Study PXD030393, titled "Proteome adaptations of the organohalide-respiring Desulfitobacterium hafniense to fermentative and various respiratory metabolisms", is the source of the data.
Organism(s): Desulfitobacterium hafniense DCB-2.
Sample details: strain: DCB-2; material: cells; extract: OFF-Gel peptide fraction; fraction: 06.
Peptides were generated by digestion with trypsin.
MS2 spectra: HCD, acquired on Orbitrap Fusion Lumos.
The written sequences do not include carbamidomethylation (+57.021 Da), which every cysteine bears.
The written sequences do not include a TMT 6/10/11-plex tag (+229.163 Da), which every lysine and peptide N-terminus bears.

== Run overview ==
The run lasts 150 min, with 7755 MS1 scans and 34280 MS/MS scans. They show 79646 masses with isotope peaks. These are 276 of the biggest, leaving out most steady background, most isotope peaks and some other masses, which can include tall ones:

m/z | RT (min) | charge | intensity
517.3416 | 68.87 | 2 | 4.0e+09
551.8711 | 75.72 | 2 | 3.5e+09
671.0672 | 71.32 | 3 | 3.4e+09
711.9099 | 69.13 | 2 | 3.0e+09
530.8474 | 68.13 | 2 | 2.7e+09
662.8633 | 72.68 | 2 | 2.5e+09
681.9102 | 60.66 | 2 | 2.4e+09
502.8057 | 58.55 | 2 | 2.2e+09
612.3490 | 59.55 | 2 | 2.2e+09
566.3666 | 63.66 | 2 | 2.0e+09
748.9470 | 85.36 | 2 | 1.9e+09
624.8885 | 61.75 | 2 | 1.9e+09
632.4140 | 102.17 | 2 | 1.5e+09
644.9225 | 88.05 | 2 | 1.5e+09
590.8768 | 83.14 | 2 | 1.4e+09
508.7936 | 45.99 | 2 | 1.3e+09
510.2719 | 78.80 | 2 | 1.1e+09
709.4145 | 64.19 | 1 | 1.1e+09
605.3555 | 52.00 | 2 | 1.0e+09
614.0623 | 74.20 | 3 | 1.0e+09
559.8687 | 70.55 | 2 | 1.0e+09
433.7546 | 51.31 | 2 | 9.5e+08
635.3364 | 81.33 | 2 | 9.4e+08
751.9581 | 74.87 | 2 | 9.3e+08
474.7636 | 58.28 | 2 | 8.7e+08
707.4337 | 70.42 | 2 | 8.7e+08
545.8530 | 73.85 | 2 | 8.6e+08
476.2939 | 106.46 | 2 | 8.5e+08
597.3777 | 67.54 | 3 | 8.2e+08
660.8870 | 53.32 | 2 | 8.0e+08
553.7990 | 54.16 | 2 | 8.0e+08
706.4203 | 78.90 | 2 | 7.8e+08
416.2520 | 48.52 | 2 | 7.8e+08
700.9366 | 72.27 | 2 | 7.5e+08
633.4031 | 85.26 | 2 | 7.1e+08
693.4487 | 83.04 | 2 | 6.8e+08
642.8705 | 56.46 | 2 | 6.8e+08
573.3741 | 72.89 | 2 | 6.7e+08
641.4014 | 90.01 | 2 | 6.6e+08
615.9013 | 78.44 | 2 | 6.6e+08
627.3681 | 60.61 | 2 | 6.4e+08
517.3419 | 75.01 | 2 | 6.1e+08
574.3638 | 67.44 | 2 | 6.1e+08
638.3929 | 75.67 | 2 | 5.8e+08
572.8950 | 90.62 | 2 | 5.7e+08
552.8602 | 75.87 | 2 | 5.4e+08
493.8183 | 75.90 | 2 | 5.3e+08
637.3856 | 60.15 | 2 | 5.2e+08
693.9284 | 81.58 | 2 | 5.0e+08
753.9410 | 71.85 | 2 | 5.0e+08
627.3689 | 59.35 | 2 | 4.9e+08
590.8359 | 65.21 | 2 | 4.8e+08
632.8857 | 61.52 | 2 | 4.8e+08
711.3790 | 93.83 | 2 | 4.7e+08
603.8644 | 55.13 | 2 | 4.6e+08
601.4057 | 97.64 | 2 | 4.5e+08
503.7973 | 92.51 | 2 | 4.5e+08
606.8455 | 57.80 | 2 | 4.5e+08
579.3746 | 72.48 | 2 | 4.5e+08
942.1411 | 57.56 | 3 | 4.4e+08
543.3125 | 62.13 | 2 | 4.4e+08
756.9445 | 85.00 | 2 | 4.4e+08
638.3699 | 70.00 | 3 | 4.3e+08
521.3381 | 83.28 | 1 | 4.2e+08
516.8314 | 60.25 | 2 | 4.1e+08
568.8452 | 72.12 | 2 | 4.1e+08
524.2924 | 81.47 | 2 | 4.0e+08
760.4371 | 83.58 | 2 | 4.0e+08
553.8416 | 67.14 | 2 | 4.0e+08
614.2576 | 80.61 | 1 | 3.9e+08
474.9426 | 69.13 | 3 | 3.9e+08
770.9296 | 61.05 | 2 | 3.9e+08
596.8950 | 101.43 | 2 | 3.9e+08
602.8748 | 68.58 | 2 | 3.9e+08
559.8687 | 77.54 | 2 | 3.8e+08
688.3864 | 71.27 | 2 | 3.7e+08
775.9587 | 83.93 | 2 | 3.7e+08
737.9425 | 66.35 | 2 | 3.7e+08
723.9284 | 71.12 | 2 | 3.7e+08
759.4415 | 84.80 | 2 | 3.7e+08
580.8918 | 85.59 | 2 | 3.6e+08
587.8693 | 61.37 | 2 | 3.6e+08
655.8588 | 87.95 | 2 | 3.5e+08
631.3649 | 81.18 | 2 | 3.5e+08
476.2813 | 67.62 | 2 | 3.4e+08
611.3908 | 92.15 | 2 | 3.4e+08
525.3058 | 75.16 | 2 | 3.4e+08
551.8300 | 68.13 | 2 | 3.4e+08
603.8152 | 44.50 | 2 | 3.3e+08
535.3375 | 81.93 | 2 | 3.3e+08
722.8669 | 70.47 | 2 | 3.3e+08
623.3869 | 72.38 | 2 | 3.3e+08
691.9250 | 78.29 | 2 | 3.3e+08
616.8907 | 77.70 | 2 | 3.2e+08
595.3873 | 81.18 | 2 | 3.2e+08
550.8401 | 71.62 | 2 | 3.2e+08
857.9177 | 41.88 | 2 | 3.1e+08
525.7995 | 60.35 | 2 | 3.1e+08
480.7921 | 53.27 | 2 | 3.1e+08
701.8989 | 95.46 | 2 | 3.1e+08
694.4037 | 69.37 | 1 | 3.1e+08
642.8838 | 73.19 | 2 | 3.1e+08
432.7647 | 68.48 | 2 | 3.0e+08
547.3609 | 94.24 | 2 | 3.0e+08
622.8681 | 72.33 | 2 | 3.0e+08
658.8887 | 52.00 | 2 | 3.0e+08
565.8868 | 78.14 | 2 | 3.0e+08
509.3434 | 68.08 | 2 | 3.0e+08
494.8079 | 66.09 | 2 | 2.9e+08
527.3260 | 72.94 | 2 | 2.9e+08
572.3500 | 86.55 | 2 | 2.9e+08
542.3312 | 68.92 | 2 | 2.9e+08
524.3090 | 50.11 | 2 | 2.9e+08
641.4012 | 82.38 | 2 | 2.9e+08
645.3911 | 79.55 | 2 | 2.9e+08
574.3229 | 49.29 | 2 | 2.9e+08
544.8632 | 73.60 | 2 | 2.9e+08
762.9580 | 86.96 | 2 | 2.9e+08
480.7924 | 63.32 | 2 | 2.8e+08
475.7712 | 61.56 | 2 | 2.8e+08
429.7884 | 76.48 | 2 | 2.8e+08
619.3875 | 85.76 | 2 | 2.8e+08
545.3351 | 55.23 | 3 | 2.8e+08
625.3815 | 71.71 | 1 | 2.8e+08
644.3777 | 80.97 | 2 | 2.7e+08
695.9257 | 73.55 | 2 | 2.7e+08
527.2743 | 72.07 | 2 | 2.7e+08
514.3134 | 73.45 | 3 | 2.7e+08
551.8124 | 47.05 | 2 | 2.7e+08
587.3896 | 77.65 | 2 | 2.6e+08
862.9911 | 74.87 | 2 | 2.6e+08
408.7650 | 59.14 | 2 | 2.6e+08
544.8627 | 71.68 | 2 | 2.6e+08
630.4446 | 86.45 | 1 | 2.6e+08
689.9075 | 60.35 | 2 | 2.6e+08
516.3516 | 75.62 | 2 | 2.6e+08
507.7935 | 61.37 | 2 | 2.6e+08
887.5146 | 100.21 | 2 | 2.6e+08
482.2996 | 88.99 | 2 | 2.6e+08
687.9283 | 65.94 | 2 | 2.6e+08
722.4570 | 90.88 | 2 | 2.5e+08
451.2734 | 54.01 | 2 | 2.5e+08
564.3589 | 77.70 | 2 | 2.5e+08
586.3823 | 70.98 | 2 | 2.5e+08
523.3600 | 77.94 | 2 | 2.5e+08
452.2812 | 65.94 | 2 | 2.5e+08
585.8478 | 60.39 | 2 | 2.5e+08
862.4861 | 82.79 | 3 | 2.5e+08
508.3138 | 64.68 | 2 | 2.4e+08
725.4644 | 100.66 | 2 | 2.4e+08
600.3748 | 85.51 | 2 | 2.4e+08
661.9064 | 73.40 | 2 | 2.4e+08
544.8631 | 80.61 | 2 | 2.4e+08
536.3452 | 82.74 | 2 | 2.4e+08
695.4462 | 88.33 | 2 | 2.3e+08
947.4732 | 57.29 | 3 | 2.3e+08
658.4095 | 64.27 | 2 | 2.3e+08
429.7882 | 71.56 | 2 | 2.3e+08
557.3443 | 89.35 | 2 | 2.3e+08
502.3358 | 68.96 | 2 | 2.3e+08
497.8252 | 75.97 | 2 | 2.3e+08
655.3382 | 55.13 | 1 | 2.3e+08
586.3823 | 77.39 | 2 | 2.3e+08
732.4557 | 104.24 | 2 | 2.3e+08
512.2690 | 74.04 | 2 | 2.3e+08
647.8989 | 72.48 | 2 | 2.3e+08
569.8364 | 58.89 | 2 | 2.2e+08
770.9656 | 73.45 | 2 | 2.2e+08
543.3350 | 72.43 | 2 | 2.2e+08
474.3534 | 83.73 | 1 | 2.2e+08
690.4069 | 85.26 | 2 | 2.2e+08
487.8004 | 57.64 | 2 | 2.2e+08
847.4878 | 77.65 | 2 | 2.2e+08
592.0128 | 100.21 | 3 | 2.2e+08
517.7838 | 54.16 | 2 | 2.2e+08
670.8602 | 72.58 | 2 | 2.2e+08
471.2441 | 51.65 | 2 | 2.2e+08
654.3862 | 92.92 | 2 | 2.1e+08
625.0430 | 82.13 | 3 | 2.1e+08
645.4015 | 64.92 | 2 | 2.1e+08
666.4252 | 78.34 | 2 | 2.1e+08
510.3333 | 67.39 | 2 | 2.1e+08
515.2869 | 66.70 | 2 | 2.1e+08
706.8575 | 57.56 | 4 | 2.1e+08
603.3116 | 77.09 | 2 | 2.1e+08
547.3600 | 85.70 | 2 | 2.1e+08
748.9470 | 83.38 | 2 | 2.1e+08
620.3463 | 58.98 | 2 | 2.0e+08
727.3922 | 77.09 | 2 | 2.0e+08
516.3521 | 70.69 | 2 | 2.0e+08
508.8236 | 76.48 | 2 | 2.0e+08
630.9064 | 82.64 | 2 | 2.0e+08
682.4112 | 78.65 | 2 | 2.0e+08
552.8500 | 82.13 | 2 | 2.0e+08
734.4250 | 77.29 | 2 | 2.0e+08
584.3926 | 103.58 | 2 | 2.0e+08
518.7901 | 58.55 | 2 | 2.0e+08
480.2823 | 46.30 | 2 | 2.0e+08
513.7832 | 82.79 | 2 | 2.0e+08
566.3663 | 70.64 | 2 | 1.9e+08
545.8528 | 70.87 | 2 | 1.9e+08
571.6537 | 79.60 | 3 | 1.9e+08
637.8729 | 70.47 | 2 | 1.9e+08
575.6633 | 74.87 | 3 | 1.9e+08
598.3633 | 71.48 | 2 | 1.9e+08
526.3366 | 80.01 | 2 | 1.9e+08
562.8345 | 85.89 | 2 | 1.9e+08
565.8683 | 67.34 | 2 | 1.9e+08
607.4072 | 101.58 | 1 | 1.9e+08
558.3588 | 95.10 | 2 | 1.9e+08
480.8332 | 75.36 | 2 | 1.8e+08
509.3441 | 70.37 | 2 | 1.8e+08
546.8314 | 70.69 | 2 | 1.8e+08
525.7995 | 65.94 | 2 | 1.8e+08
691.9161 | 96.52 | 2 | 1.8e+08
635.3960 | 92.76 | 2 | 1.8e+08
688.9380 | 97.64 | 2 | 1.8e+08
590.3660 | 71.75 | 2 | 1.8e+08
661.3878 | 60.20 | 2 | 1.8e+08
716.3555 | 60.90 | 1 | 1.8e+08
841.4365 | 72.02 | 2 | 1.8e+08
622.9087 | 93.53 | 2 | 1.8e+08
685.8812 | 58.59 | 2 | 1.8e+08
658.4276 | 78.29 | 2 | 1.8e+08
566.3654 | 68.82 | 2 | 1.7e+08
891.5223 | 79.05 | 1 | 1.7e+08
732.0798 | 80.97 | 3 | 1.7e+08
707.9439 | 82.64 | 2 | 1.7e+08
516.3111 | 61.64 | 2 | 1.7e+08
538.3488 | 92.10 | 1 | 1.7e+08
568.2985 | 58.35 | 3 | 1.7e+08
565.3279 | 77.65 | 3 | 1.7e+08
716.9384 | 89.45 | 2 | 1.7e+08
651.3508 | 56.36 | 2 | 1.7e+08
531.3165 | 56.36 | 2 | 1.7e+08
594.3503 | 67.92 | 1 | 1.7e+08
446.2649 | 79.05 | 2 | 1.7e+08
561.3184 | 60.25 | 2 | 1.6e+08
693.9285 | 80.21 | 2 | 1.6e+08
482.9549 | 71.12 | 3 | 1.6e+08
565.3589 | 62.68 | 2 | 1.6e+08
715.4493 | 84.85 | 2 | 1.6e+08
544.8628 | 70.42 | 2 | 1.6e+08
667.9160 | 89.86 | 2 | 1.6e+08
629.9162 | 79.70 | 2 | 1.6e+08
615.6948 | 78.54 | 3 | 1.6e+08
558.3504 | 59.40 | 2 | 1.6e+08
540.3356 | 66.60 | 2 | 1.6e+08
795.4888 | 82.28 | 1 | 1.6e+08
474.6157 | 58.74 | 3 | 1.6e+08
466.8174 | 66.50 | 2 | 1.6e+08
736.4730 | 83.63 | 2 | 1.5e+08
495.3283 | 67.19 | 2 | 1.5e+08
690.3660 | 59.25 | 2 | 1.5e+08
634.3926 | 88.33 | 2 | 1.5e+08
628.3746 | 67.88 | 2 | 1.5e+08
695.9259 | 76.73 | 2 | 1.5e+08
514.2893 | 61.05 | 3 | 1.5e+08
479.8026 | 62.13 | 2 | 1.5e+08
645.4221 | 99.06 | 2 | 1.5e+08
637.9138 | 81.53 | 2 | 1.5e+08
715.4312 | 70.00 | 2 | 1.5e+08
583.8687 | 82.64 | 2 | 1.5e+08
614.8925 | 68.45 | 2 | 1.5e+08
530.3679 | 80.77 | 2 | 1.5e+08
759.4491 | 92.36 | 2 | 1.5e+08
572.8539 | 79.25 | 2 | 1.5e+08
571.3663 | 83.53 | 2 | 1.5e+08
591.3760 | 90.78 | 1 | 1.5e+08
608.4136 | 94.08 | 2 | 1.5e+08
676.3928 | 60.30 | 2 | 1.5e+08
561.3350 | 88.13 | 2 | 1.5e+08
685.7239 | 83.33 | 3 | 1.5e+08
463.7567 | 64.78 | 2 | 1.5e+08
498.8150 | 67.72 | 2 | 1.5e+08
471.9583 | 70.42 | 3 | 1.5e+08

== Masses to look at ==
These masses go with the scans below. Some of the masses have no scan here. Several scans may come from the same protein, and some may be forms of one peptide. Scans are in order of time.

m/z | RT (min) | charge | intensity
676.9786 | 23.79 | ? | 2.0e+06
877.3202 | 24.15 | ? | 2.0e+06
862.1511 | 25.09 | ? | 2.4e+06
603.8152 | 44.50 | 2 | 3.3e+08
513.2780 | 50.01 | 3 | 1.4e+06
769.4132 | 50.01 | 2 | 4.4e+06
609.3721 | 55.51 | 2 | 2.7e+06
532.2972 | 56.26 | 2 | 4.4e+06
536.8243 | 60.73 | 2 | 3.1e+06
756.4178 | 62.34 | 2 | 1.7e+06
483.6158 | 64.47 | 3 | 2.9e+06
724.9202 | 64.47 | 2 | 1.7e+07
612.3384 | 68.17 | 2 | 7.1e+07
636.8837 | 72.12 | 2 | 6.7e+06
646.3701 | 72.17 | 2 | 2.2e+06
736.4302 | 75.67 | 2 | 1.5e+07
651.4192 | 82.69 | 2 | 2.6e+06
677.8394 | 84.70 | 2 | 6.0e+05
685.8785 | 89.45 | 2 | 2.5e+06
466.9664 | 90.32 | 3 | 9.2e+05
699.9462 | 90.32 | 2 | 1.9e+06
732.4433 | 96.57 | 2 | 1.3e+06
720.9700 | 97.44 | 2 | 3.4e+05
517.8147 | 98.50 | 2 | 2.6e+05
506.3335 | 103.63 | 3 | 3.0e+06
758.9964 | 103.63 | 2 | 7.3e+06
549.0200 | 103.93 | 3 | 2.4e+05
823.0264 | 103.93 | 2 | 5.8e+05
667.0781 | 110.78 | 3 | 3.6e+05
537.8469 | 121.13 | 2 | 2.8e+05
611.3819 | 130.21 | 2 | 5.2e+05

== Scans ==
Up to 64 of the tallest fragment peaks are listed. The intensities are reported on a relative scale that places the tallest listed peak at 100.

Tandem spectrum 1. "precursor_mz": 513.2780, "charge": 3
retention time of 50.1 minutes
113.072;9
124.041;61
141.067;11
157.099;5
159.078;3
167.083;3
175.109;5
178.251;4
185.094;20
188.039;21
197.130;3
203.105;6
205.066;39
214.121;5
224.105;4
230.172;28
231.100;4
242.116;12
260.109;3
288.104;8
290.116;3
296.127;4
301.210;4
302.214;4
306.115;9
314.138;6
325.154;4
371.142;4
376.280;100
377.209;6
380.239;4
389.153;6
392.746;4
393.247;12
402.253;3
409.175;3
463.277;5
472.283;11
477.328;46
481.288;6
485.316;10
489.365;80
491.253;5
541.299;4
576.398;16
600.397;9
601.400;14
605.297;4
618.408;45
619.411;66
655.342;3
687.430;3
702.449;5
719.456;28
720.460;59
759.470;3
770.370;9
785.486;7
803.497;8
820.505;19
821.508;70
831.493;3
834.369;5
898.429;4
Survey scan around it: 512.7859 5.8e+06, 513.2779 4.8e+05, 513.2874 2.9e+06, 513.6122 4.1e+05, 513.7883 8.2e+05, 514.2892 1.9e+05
Assignment: M(+15.99)NNNDQVTK [very strong]
From: Uncharacterized protein (Dhaf_0742, B8FW20)
Ion assignments:
230.172: whole tag
376.280: y1
377.209: b1
477.328: y2
491.253: b2
541.299: b3-CH4SO
576.398: y3
605.297: b3
655.342: b4-CH4SO
687.430: y4-NH3
770.370: b5-CH4SO
834.369: b5
898.429: b6-CH4SO

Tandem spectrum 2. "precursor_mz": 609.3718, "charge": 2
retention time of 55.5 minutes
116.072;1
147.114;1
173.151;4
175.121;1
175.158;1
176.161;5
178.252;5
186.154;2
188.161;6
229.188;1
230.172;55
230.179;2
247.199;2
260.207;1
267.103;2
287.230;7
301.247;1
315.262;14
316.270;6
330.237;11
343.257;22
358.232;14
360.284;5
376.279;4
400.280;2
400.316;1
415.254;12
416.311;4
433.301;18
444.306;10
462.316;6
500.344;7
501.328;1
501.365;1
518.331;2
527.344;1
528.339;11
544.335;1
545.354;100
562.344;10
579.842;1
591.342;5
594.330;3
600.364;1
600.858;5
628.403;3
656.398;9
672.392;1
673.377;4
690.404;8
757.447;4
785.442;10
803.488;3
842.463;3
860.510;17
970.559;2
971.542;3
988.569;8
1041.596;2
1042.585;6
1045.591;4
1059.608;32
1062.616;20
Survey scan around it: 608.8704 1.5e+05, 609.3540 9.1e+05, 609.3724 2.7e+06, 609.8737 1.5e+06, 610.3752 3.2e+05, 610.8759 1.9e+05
Assignment: QGLQEGK [very strong]
From: Endonuclease MutS2 (mutS2, B8G0M9)
Ion assignments:
230.172: whole tag
330.237: a1
358.232: b1
376.279: y1
415.254: b2
433.301: y2
500.344: a3
528.339: b3
544.335: y3-H2O
562.344: y3
600.364: prec-H2O++
600.858: prec-NH3++
628.403: a4
656.398: b4
672.392: y4-H2O
673.377: y4-NH3
690.404: y4
757.447: a5
785.442: b5
803.488: y5
842.463: b6
860.510: y6

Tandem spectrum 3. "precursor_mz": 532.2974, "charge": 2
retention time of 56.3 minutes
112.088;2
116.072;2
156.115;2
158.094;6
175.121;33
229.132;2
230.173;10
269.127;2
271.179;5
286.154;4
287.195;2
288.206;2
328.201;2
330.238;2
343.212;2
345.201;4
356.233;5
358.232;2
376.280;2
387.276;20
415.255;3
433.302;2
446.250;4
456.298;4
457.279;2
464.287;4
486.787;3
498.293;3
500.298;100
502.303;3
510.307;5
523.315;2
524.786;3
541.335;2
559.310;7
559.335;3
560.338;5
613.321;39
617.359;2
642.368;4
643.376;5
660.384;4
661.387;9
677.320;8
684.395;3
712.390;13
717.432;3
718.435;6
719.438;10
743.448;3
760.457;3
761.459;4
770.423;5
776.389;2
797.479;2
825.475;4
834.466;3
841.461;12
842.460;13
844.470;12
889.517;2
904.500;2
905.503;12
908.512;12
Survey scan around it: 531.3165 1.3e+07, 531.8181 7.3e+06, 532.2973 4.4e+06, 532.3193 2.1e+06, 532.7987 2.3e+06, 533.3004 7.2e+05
Assignment: GAGM(+15.99)DVLR [very strong]
From: UDP-N-acetylglucosamine 1-carboxyvinyltransferase (murA, B8FT54)
Ion assignments:
112.088: immonium R-NH3
158.094: y1-NH3
175.121: y1
230.173: whole tag
271.179: y2-NH3
287.195: b1
288.206: y2
330.238: a2
358.232: b2
387.276: y3
415.255: b3
498.293: b4-CH4SO
500.298: prec-CH4SO++
502.303: y4
613.321: b5-CH4SO
642.368: y6-CH4SO
677.320: b5
712.390: b6-CH4SO
776.389: b6
825.475: b7-CH4SO

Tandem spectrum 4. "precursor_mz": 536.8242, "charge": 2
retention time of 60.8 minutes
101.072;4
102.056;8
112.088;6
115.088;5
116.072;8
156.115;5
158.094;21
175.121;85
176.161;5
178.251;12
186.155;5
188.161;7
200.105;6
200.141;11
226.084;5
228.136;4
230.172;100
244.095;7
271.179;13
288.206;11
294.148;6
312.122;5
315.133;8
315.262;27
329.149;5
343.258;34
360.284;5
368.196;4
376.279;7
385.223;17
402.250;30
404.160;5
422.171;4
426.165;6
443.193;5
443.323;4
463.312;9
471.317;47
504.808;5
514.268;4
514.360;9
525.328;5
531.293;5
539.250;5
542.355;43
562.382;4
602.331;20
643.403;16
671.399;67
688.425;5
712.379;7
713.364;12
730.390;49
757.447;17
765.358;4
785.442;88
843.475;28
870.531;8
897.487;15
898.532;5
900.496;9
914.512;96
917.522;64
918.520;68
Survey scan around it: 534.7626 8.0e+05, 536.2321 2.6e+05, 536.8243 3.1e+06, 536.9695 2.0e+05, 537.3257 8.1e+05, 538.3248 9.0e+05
Assignment: IQAENIR [very strong]
From: Methyltransferase domain-containing protein (Dhaf_4259, B8FUJ4)
Ion assignments:
101.072: immonium Q
102.056: immonium E
112.088: immonium R-NH3
158.094: y1-NH3
175.121: y1
200.105: internal-QA
200.141: internal-NI-CO
226.084: internal-EN-H2O
228.136: internal-NI
230.172: whole tag
244.095: internal-EN
271.179: y2-NH3
288.206: y2
315.133: internal-AEN
315.262: a1
329.149: internal-QAE
343.258: b1
385.223: y3-NH3
402.250: y3
443.193: internal-QAEN
443.323: a2
471.317: b2
514.268: y4-NH3
514.360: a3
525.328: b3-NH3
531.293: y4
542.355: b3
602.331: y5
643.403: a4
671.399: b4
712.379: y6-H2O
713.364: y6-NH3
730.390: y6
757.447: a5
785.442: b5
870.531: a6
898.532: b6

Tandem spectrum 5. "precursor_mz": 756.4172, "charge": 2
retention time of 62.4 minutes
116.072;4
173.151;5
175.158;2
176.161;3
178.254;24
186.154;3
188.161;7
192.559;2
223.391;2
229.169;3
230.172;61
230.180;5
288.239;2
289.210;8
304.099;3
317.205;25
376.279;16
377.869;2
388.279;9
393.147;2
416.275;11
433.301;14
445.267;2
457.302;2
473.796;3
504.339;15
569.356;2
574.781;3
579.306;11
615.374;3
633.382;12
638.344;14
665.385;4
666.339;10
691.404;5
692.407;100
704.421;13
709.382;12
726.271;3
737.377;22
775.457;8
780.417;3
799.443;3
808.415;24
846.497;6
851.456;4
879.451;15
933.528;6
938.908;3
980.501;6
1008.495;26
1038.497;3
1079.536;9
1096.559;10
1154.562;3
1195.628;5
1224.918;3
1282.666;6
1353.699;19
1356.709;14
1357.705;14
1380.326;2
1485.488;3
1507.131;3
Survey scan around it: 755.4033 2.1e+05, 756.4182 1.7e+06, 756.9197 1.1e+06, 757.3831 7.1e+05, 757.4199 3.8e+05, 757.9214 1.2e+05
Assignment: SVM(+31.99)SAAAEAGK [strong]
From: Basic membrane lipoprotein (Dhaf_2259, B8FSS9)
Ion assignments:
230.172: whole tag
289.210: a1
317.205: b1
376.279: y1
388.279: a2
393.147: internal-M(+31.99)SAA
416.275: b2
433.301: y2
504.339: y3
579.306: b3
615.374: y4-H2O
633.382: y4
638.344: a4
666.339: b4
704.421: y5
709.382: a5
737.377: b5
775.457: y6
780.417: a6
808.415: b6
846.497: y7
851.456: a7
879.451: b7
933.528: y8
980.501: a8
1008.495: b8
1079.536: b9
1096.559: y9
1195.628: y10

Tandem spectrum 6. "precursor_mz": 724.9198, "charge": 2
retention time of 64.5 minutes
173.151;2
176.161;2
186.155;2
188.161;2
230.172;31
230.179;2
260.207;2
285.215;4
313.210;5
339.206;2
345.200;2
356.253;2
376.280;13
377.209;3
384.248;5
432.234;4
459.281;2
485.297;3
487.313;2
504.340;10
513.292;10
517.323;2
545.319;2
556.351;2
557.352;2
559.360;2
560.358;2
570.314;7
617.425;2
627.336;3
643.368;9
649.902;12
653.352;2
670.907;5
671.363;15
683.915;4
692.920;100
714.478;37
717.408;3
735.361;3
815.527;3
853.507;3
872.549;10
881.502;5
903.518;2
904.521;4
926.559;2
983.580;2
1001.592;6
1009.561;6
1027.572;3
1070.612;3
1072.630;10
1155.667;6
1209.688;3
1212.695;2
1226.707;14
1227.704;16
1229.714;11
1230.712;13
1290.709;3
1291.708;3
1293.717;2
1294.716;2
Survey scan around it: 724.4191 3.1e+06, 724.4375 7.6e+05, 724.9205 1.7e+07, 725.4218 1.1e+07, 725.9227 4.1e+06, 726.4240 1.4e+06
Assignment: M(+15.99)AEGTPLQK [very strong]
From: Short-chain dehydrogenase/reductase SDR (Dhaf_3341, B8G2K9)
Ion assignments:
230.172: whole tag
339.206: internal-PLQ
376.280: y1
377.209: b1
384.248: b2-CH4SO
487.313: y2-NH3
504.340: y2
513.292: b3-CH4SO
570.314: b4-CH4SO
617.425: y3
671.363: b5-CH4SO
692.920: prec-CH4SO++
714.478: y4
735.361: b5
815.527: y5
872.549: y6
881.502: b7-CH4SO
983.580: y7-H2O
1001.592: y7
1009.561: b8-CH4SO
1072.630: y8

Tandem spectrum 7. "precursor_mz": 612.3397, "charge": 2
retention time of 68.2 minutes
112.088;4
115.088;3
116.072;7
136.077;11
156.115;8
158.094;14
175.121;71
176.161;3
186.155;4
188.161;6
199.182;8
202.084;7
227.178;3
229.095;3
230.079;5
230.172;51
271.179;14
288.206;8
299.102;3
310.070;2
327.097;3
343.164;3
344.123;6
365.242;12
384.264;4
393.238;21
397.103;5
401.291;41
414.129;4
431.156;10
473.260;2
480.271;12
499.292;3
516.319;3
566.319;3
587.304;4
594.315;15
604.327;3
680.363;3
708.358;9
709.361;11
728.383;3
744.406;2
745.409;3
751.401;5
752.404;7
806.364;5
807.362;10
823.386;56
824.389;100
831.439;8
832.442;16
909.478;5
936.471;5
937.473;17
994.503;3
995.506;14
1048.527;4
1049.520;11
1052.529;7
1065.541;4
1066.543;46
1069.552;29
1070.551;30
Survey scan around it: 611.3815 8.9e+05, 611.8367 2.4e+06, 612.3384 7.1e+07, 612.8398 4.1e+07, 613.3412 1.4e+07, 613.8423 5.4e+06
Assignment: YSNNDLLR [very strong]
From: Transcriptional regulator, MerR family (Dhaf_4233, B8FUH0)
Ion assignments:
112.088: immonium R-NH3
136.077: immonium Y
158.094: y1-NH3
175.121: y1
230.172: whole tag
271.179: y2-NH3
288.206: y2
343.164: internal-NDL
344.123: internal-NND
365.242: a1
384.264: y3-NH3
393.238: b1
401.291: y3
431.156: internal-SNND
480.271: b2
499.292: y4-NH3
516.319: y4
566.319: a3
594.315: b3
680.363: a4
708.358: b4
744.406: y6
806.364: b5-NH3
823.386: b5
831.439: y7
936.471: b6

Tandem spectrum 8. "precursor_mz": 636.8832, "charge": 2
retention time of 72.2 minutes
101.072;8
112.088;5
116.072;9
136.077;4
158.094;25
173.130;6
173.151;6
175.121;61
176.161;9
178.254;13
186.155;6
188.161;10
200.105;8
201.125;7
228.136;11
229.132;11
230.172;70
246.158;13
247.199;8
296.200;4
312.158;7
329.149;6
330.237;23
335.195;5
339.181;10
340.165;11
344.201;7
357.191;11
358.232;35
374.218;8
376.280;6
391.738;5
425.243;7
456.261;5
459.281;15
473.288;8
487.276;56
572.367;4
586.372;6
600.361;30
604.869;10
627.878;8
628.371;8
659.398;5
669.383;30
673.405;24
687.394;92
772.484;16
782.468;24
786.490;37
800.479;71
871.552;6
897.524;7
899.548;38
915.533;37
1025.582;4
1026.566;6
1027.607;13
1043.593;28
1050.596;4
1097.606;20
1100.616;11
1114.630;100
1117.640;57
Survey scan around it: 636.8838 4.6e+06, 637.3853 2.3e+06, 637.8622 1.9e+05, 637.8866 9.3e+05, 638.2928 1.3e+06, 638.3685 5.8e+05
Assignment: QEISLVQAR [very strong]
From: Endonuclease MutS2 (mutS2, B8G0M9)
Ion assignments:
101.072: immonium Q
112.088: immonium R-NH3
158.094: y1-NH3
173.130: internal-IS-CO
175.121: y1
200.105: internal-QA
201.125: internal-IS
228.136: internal-VQ
229.132: y2-NH3
230.172: whole tag
246.158: y2
330.237: a1
357.191: y3-NH3
358.232: b1
374.218: y3
456.261: y4-NH3
459.281: a2
473.288: y4
487.276: b2
572.367: a3
586.372: y5
600.361: b3
627.878: prec-H2O++
628.371: prec-NH3++
659.398: a4
669.383: b4-H2O
673.405: y6
687.394: b4
772.484: a5
782.468: b5-H2O
786.490: y7
800.479: b5
871.552: a6
897.524: y8-H2O
899.548: b6
915.533: y8
1027.607: b7

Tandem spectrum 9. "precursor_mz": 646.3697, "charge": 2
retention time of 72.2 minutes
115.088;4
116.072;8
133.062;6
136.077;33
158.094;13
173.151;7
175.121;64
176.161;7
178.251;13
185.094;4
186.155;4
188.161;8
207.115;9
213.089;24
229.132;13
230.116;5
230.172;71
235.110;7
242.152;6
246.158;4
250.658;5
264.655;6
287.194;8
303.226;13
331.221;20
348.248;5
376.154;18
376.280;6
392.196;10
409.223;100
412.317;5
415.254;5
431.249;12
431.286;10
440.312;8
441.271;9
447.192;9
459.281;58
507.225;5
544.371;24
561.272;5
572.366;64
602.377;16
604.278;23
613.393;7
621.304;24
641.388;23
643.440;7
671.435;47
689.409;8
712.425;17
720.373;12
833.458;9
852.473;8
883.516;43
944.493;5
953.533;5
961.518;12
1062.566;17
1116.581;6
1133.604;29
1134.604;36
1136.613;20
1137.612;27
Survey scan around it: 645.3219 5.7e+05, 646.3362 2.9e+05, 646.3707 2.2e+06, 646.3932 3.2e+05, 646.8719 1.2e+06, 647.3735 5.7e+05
Assignment: TQIVPDYAR [very strong]
From: Undecaprenyl-phosphate glucose phosphotransferase (Dhaf_4475, B8FWH9)
Ion assignments:
136.077: immonium Y
158.094: y1-NH3
175.121: y1
185.094: internal-PD-CO
207.115: internal-YA-CO
213.089: internal-PD
229.132: y2-NH3
230.172: whole tag
235.110: internal-YA
242.152: internal-QI
246.158: y2
303.226: a1
331.221: b1
376.154: internal-PDY
392.196: y3-NH3
409.223: y3
431.286: a2
441.271: b2-H2O
447.192: internal-PDYA
459.281: b2
507.225: y4-NH3
544.371: a3
572.366: b3
604.278: y5-NH3
621.304: y5
643.440: a4
671.435: b4
720.373: y6
833.458: y7
883.516: b6
944.493: y8-NH3
961.518: y8

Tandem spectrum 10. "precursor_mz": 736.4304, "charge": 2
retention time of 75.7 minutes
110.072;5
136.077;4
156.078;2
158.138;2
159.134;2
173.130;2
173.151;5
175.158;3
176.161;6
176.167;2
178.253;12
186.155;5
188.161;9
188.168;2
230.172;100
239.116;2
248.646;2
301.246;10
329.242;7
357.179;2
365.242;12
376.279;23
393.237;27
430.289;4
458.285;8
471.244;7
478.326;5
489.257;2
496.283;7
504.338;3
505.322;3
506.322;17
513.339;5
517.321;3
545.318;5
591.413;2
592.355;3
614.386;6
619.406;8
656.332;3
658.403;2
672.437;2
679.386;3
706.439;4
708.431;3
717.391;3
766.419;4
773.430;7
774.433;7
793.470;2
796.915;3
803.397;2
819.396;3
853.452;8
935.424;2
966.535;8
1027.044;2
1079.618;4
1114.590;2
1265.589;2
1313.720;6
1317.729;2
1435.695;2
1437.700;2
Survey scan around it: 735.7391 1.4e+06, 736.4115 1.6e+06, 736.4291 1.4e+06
Assignment: YILSSSSEK [very strong]
From: Uncharacterized protein (Dhaf_0742, B8FW20)
Ion assignments:
136.077: immonium Y
230.172: whole tag
365.242: a1
376.279: y1
393.237: b1
478.326: a2
505.322: y2
506.322: b2
591.413: a3
592.355: y3
619.406: b3
679.386: y4
706.439: b4
766.419: y5
793.470: b5
853.452: y6
966.535: y7
1079.618: y8

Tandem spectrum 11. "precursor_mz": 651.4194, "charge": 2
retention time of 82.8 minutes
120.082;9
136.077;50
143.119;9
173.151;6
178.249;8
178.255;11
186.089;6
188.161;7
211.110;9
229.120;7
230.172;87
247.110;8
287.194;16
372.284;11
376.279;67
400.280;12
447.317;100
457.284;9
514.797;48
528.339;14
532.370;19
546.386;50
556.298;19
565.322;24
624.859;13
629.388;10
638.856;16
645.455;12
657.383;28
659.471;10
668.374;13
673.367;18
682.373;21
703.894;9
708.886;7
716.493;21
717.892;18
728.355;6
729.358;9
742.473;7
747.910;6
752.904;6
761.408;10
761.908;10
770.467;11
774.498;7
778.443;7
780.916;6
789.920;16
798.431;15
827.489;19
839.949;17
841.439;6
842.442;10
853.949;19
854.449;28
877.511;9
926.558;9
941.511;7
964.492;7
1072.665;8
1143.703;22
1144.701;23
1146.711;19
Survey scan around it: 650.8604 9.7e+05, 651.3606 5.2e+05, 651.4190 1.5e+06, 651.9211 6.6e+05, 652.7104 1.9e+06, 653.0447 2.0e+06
Assignment: GLQELGVK [very strong]
From: UDP-N-acetylglucosamine 1-carboxyvinyltransferase (murA, B8FT54)
Ion assignments:
230.172: whole tag
287.194: b1
372.284: a2
376.279: y1
400.280: b2
528.339: b3
532.370: y3
629.388: a4
645.455: y4
657.383: b4
742.473: a5
770.467: b5
774.498: y5
827.489: b6
926.558: b7

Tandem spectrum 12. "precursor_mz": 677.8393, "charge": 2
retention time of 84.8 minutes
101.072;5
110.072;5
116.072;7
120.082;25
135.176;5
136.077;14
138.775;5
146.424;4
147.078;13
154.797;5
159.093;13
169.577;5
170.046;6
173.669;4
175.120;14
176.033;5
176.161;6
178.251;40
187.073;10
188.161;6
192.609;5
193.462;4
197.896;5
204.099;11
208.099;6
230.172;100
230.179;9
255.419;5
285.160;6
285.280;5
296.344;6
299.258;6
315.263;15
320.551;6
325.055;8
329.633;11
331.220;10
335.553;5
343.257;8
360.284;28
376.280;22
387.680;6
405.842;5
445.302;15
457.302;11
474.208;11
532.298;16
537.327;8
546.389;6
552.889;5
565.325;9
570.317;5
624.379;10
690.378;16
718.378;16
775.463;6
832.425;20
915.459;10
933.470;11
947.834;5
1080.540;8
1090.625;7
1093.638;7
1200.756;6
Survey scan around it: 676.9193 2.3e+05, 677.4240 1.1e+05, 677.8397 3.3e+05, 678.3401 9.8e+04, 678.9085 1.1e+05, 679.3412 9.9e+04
Assignment: TNSWNTFAGQ [very strong]
From: Basic membrane lipoprotein (Dhaf_2259, B8FSS9)
Ion assignments:
101.072: immonium Q
120.082: immonium F
147.078: y1
159.093: immonium W
187.073: y2-NH3
204.099: y2
230.172: whole tag
331.220: b1
532.298: b3
690.378: a4
718.378: b4
832.425: b5
915.459: b6-H2O
933.470: b6
1080.540: b7

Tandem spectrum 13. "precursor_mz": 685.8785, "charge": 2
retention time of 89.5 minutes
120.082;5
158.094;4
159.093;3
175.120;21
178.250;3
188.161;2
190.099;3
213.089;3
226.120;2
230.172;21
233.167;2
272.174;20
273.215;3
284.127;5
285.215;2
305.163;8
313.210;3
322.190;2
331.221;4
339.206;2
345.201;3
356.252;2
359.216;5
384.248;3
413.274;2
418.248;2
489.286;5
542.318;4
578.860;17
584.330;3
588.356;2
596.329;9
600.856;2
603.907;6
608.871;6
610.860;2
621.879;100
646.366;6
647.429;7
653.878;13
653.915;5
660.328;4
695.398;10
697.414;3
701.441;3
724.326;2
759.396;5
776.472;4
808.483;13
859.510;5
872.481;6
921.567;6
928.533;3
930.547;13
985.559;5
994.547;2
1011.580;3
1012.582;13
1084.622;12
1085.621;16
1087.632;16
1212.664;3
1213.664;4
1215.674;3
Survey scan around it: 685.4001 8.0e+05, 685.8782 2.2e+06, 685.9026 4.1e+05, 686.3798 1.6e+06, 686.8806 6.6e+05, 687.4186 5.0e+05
Assignment: M(+15.99)AM(+15.99)EVLLFR [strong]
From: Nitrate reductase gamma subunit (Dhaf_0256, B8G0Q5)
Ion assignments:
120.082: immonium F
158.094: y1-NH3
175.120: y1
230.172: whole tag
305.163: y2-NH3
322.190: y2
384.248: b2-CH4SO
418.248: y3-NH3
647.429: y5
653.878: prec-CH4SO++
660.328: b4-CH4SO
724.326: b4
759.396: b5-CH4SO
776.472: y6
859.510: y7-CH4SO
872.481: b6-CH4SO
930.547: y8-CH4SO
994.547: y8

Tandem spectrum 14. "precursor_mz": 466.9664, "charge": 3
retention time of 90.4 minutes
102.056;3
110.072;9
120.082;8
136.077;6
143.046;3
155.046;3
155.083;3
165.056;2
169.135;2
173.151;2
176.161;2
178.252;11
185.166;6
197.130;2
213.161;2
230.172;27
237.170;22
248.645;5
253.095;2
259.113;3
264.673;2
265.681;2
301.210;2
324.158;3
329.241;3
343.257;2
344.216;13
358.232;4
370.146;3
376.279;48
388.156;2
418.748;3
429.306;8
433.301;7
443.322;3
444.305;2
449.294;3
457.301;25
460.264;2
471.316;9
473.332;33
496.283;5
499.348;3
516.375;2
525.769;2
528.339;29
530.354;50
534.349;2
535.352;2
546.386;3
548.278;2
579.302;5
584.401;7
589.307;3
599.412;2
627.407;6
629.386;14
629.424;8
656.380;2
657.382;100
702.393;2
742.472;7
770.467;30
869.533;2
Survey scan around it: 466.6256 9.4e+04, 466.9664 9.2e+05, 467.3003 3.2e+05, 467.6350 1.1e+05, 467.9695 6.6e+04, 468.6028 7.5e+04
Assignment: NIAELVGPK [very strong]
From: Methyltransferase domain-containing protein (Dhaf_4259, B8FUJ4)
Ion assignments:
102.056: immonium E
155.083: internal-GP
185.166: internal-LV-CO
213.161: internal-LV
230.172: whole tag
237.170: y2++
265.681: y3++
344.216: b1
376.279: y1
429.306: a2
457.301: b2
473.332: y2
528.339: b3
530.354: y3
629.386: a4
629.424: y4
657.382: b4
742.472: a5
770.467: b5
869.533: b6

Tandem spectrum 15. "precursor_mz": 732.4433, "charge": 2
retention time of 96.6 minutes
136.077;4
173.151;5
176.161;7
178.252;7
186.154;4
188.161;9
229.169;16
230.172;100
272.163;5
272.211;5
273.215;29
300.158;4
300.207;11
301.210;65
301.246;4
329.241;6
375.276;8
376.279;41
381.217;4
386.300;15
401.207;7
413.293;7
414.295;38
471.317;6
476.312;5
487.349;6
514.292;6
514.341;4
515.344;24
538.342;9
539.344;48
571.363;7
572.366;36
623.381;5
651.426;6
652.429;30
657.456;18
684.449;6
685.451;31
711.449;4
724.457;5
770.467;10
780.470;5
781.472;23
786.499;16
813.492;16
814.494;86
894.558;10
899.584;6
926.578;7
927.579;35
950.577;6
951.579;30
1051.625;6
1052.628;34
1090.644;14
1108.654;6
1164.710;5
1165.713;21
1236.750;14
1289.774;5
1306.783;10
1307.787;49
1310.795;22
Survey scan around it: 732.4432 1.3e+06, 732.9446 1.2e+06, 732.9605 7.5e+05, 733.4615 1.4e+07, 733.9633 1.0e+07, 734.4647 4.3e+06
Assignment: VFFAPPEAK [weak]
From: VWA containing CoxE family protein (Dhaf_4081, B8FT74), if the peptide is right
Ion assignments:
230.172: whole tag
301.246: a1
329.241: b1
376.279: y1
476.312: b2
623.381: b3
770.467: y5

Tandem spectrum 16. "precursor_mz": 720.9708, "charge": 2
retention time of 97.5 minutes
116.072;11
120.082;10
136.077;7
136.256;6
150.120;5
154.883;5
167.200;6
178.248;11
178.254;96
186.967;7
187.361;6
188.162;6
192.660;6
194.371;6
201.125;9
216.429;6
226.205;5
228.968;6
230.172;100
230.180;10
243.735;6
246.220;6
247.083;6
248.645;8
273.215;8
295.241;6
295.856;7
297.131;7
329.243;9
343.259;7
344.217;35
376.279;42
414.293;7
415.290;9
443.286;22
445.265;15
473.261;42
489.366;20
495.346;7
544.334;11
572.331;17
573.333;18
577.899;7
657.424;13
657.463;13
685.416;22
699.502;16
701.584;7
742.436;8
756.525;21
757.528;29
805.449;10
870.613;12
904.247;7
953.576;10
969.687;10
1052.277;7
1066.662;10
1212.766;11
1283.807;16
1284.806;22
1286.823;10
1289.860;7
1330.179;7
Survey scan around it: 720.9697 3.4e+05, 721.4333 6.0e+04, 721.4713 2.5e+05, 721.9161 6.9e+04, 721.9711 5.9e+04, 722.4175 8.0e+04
Assignment: NEVLGPLLK [strong]
From: Transcriptional regulator, CdaR (Dhaf_0545, B8FUW6)
Ion assignments:
230.172: whole tag
344.217: b1
376.279: y1
445.265: a2
473.261: b2
489.366: y2
544.334: a3
572.331: b3
657.424: a4
685.416: b4
699.502: y4
742.436: b5
756.525: y5

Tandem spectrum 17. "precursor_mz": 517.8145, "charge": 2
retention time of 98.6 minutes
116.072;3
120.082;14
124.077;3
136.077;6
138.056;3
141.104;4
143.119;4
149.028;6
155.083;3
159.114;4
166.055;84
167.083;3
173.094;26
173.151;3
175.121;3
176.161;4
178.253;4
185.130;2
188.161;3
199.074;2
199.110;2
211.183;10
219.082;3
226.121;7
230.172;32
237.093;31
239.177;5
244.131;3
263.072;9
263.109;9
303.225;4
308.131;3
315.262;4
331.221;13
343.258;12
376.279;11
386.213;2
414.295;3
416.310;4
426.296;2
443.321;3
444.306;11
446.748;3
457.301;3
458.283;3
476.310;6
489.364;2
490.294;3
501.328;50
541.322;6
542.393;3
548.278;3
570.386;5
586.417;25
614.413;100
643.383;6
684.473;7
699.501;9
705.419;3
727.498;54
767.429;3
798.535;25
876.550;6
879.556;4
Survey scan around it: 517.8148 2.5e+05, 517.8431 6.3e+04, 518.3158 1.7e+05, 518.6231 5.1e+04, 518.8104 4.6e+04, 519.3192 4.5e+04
Assignment: TIGLLAAM(+15.99) [very strong]
From: Endonuclease MutS2 (mutS2, B8G0M9)
Ion assignments:
166.055: y1
173.094: y2-CH4SO
185.130: internal-LA
219.082: y2-H2O
230.172: whole tag
237.093: y2
244.131: y3-CH4SO
303.225: a1
308.131: y3
331.221: b1
416.310: a2
426.296: b2-H2O
444.306: b2
501.328: b3
586.417: a4
614.413: b4
699.501: a5
727.498: b5
798.535: b6

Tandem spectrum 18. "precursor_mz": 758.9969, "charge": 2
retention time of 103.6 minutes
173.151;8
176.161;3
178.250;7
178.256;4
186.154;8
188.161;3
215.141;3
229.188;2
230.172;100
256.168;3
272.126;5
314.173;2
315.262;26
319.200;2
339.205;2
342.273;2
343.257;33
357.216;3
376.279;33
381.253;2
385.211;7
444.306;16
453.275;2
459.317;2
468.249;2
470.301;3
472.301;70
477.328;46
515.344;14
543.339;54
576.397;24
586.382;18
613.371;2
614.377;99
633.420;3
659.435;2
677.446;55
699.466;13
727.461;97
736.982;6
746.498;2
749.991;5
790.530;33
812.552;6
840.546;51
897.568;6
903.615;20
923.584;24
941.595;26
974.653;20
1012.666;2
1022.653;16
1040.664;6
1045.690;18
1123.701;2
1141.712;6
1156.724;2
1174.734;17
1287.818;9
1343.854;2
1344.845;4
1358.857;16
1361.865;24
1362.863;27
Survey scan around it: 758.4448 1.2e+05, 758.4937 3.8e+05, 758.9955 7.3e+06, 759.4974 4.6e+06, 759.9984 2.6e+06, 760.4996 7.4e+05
Assignment: LEAALITVTK [very strong]
From: Xanthine dehydrogenase (Dhaf_3138, B8G0A0)
Ion assignments:
215.141: internal-IT
230.172: whole tag
256.168: internal-AAL
272.126: internal-EAA
315.262: a1
343.257: b1
376.279: y1
385.211: internal-EAAL
444.306: a2
459.317: y2-H2O
472.301: b2
477.328: y2
515.344: a3
543.339: b3
576.397: y3
586.382: a4
614.377: b4
659.435: y4-H2O
677.446: y4
699.466: a5
727.461: b5
749.991: prec-H2O++
790.530: y5
812.552: a6
840.546: b6
903.615: y6
923.584: b7-H2O
941.595: b7
974.653: y7
1012.666: a8
1022.653: b8-H2O
1040.664: b8
1045.690: y8
1123.701: b9-H2O
1141.712: b9
1156.724: y9-H2O
1174.734: y9

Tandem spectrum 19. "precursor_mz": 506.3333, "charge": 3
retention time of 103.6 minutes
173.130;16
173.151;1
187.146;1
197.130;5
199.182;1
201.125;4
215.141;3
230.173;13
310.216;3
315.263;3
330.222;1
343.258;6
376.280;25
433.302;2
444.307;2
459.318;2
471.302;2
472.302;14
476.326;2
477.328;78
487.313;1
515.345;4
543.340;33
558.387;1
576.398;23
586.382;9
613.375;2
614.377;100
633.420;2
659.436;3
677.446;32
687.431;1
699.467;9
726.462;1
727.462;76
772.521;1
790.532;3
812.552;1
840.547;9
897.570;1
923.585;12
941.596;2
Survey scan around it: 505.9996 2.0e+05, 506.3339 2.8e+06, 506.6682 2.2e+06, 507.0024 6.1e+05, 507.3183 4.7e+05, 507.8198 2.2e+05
The same neutral mass as scan 18, in a different charge state and at about the same time. Shared peaks include scan 18's b5, b6, b7, y1, y2, y3, y4 and y5.
Assignment: LEAALITVTK [very strong]
From: Xanthine dehydrogenase (Dhaf_3138, B8G0A0)
Ion assignments:
173.130: internal-TV-CO
187.146: internal-IT-CO
197.130: internal-IT-H2O
201.125: internal-TV
215.141: internal-IT
230.173: whole tag
315.263: a1
330.222: y4-H2O++
343.258: b1
376.280: y1
444.307: a2
459.318: y2-H2O
472.302: b2
477.328: y2
515.345: a3
543.340: b3
558.387: y3-H2O
576.398: y3
586.382: a4
614.377: b4
659.436: y4-H2O
677.446: y4
699.467: a5
727.462: b5
772.521: y5-H2O
790.532: y5
812.552: a6
840.547: b6
923.585: b7-H2O
941.596: b7

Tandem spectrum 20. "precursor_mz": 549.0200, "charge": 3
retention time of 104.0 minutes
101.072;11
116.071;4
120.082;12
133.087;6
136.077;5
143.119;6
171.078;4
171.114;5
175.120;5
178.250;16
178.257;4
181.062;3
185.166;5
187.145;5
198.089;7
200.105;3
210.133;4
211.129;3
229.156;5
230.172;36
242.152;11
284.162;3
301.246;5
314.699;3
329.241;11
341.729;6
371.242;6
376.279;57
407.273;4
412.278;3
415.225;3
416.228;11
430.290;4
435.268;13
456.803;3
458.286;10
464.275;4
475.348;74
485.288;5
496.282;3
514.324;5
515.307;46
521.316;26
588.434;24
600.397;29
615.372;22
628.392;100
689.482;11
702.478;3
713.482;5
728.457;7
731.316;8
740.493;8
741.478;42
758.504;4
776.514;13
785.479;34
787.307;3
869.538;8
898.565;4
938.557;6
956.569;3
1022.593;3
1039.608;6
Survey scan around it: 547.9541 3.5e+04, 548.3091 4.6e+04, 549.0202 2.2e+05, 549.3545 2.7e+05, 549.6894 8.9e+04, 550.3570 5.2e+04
Assignment: VEGILQSTLVK [very strong]
From: VWA containing CoxE family protein (Dhaf_4081, B8FT74)
Ion assignments:
101.072: immonium Q
143.119: internal-GI-CO
171.114: internal-GI
230.172: whole tag
242.152: internal-LQ
301.246: a1
329.241: b1
376.279: y1
430.290: a2
458.286: b2
475.348: y2
515.307: b3
588.434: y3
600.397: a4
628.392: b4
689.482: y4
713.482: a5
741.478: b5
758.504: y5-H2O
776.514: y5
869.538: b6
938.557: b7-H2O
956.569: b7
1039.608: b8-H2O

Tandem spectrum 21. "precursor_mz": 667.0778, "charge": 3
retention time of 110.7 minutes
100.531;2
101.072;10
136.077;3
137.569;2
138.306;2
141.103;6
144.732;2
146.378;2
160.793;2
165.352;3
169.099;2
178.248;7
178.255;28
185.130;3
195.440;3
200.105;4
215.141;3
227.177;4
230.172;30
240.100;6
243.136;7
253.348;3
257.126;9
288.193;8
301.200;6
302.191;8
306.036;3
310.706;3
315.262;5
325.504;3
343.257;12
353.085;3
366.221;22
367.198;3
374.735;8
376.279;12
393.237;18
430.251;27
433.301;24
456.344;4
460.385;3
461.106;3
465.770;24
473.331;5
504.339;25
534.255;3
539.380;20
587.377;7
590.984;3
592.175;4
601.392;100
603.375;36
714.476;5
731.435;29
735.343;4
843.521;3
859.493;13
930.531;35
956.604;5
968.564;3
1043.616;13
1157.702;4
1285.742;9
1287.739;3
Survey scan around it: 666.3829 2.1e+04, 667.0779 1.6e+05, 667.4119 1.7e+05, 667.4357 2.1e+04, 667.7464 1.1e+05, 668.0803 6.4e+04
Assignment: YPIQQAILEIPAGK [very strong]
From: NUDIX hydrolase (Dhaf_3464, B8FQ21)
Ion assignments:
101.072: immonium Q
136.077: immonium Y
141.103: internal-PA-CO
169.099: internal-PA
185.130: internal-AI
200.105: internal-QA
215.141: internal-LE-CO
227.177: internal-IL
230.172: whole tag
243.136: internal-LE
257.126: internal-QQ
301.200: y4++
376.279: y1
393.237: b1
433.301: y2
504.339: y3
601.392: y4
603.375: b3
714.476: y5
731.435: b4
843.521: y6
859.493: b5
930.531: b6
956.604: y7
1043.616: b7
1285.742: b9

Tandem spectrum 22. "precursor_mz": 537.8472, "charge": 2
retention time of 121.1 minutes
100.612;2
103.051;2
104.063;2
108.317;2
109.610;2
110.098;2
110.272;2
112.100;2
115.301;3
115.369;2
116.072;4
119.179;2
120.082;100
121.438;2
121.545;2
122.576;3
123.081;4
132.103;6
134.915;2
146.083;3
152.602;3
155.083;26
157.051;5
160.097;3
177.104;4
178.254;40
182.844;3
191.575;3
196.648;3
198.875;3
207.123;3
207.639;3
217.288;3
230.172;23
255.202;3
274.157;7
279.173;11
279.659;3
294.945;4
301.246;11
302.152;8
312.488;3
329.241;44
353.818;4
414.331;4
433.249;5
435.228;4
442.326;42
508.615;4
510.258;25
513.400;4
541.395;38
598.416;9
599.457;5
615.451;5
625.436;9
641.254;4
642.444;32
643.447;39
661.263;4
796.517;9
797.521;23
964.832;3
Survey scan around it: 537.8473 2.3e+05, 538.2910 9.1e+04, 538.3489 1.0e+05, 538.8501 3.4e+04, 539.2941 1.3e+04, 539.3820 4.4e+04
Assignment: VIVTPGFL [very strong]
From: Basic membrane lipoprotein (Dhaf_2259, B8FSS9)
Ion assignments:
120.082: immonium F
132.103: y1
155.083: internal-PG
230.172: whole tag
279.173: y2
301.246: a1
302.152: internal-PGF
329.241: b1
414.331: a2
433.249: y4
442.326: b2
513.400: a3
541.395: b3
642.444: b4
796.517: b6

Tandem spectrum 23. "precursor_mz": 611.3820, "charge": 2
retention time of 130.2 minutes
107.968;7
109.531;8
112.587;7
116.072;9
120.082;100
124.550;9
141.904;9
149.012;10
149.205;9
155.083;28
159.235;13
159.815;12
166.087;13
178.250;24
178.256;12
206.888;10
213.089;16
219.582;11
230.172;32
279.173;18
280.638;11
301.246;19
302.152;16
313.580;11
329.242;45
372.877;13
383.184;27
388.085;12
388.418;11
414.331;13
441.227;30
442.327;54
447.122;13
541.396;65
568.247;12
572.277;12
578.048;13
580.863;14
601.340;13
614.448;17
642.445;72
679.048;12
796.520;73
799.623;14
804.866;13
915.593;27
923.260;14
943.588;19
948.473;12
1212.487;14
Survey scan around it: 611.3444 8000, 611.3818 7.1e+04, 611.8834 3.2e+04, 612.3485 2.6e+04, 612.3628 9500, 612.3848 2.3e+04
Compared with scan 22, the neutral mass is about 147.07 Da heavier. Recurring here: that scan's b1, b2, b3, b4 and b6. Shifted by that mass: scan 22's y1 to 279.173 (y2 here).
Assignment: VIVTPGFLF [very strong]
From: Basic membrane lipoprotein (Dhaf_2259, B8FSS9)
Ion assignments:
120.082: immonium F
155.083: internal-PG
166.087: y1
230.172: whole tag
279.173: y2
301.246: a1
302.152: internal-PGF
329.242: b1
414.331: a2
442.327: b2
541.396: b3
614.448: a4
642.445: b4
796.520: b6
915.593: a7
943.588: b7

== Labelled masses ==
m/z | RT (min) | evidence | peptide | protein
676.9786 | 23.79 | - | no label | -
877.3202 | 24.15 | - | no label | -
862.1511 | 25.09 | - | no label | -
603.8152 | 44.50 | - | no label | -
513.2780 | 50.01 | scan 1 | M(+15.99)NNNDQVTK | Uncharacterized protein (B8FW20)
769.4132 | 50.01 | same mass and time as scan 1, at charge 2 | M(+15.99)NNNDQVTK | Uncharacterized protein (B8FW20)
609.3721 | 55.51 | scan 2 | QGLQEGK | mutS2
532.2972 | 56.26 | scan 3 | GAGM(+15.99)DVLR | murA
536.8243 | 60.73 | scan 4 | IQAENIR | Methyltransferase domain-containing protein (B8FUJ4)
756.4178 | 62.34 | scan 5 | SVM(+31.99)SAAAEAGK | Basic membrane lipoprotein (B8FSS9)
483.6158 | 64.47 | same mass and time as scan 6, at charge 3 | M(+15.99)AEGTPLQK | Short-chain dehydrogenase/reductase SDR (B8G2K9)
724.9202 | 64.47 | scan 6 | M(+15.99)AEGTPLQK | Short-chain dehydrogenase/reductase SDR (B8G2K9)
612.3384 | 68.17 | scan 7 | YSNNDLLR | Transcriptional regulator, MerR family (B8FUH0)
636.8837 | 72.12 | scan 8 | QEISLVQAR | mutS2
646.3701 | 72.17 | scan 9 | TQIVPDYAR | Undecaprenyl-phosphate glucose phosphotransferase (B8FWH9)
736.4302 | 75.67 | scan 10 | YILSSSSEK | Uncharacterized protein (B8FW20)
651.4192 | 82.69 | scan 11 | GLQELGVK | murA
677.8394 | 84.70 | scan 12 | TNSWNTFAGQ | Basic membrane lipoprotein (B8FSS9)
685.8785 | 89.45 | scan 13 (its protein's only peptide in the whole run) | M(+15.99)AM(+15.99)EVLLFR | Nitrate reductase gamma subunit (B8G0Q5) (rests on one peptide)
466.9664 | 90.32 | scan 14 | NIAELVGPK | Methyltransferase domain-containing protein (B8FUJ4)
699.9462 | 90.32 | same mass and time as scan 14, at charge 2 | NIAELVGPK | Methyltransferase domain-containing protein (B8FUJ4)
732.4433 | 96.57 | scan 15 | VFFAPPEAK (only a guess) | VWA containing CoxE family protein (B8FT74), if the peptide is right
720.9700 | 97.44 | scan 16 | NEVLGPLLK | Transcriptional regulator, CdaR (B8FUW6)
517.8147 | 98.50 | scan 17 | TIGLLAAM(+15.99) | mutS2
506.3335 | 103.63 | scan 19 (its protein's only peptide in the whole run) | LEAALITVTK | Xanthine dehydrogenase (B8G0A0) (rests on one peptide)
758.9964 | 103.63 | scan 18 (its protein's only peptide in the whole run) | LEAALITVTK | Xanthine dehydrogenase (B8G0A0) (rests on one peptide)
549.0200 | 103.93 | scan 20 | VEGILQSTLVK | VWA containing CoxE family protein (B8FT74)
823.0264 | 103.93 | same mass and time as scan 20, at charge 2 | VEGILQSTLVK | VWA containing CoxE family protein (B8FT74)
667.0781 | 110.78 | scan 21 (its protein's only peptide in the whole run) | YPIQQAILEIPAGK | NUDIX hydrolase (B8FQ21) (rests on one peptide)
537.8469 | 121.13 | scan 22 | VIVTPGFL | Basic membrane lipoprotein (B8FSS9)
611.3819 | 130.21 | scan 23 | VIVTPGFLF | Basic membrane lipoprotein (B8FSS9)

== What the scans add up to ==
- Scans 1 and 10: 2 peptides of Uncharacterized protein (Dhaf_0742, B8FW20). These scans cover residues 1-9 and 72-80 of its 182 residues.
- Scans 2, 8 and 17: 3 peptides of Endonuclease MutS2 (mutS2, B8G0M9). These scans cover residues 106-112, 299-307 and 345-352 of its 789 residues.
- Scans 3 and 11: 2 peptides of UDP-N-acetylglucosamine 1-carboxyvinyltransferase (murA, B8FT54). These scans cover residues 131-138 and 209-216 of its 419 residues.
- Scans 4 and 14: 2 peptides of Methyltransferase domain-containing protein (Dhaf_4259, B8FUJ4). These scans cover residues 25-33 and 78-84 of its 232 residues.
- Scans 5, 12, 22 and 23: 4 peptides of Basic membrane lipoprotein (Dhaf_2259, B8FSS9). These scans cover residues 106-114, 254-264 and 302-311 of its 394 residues.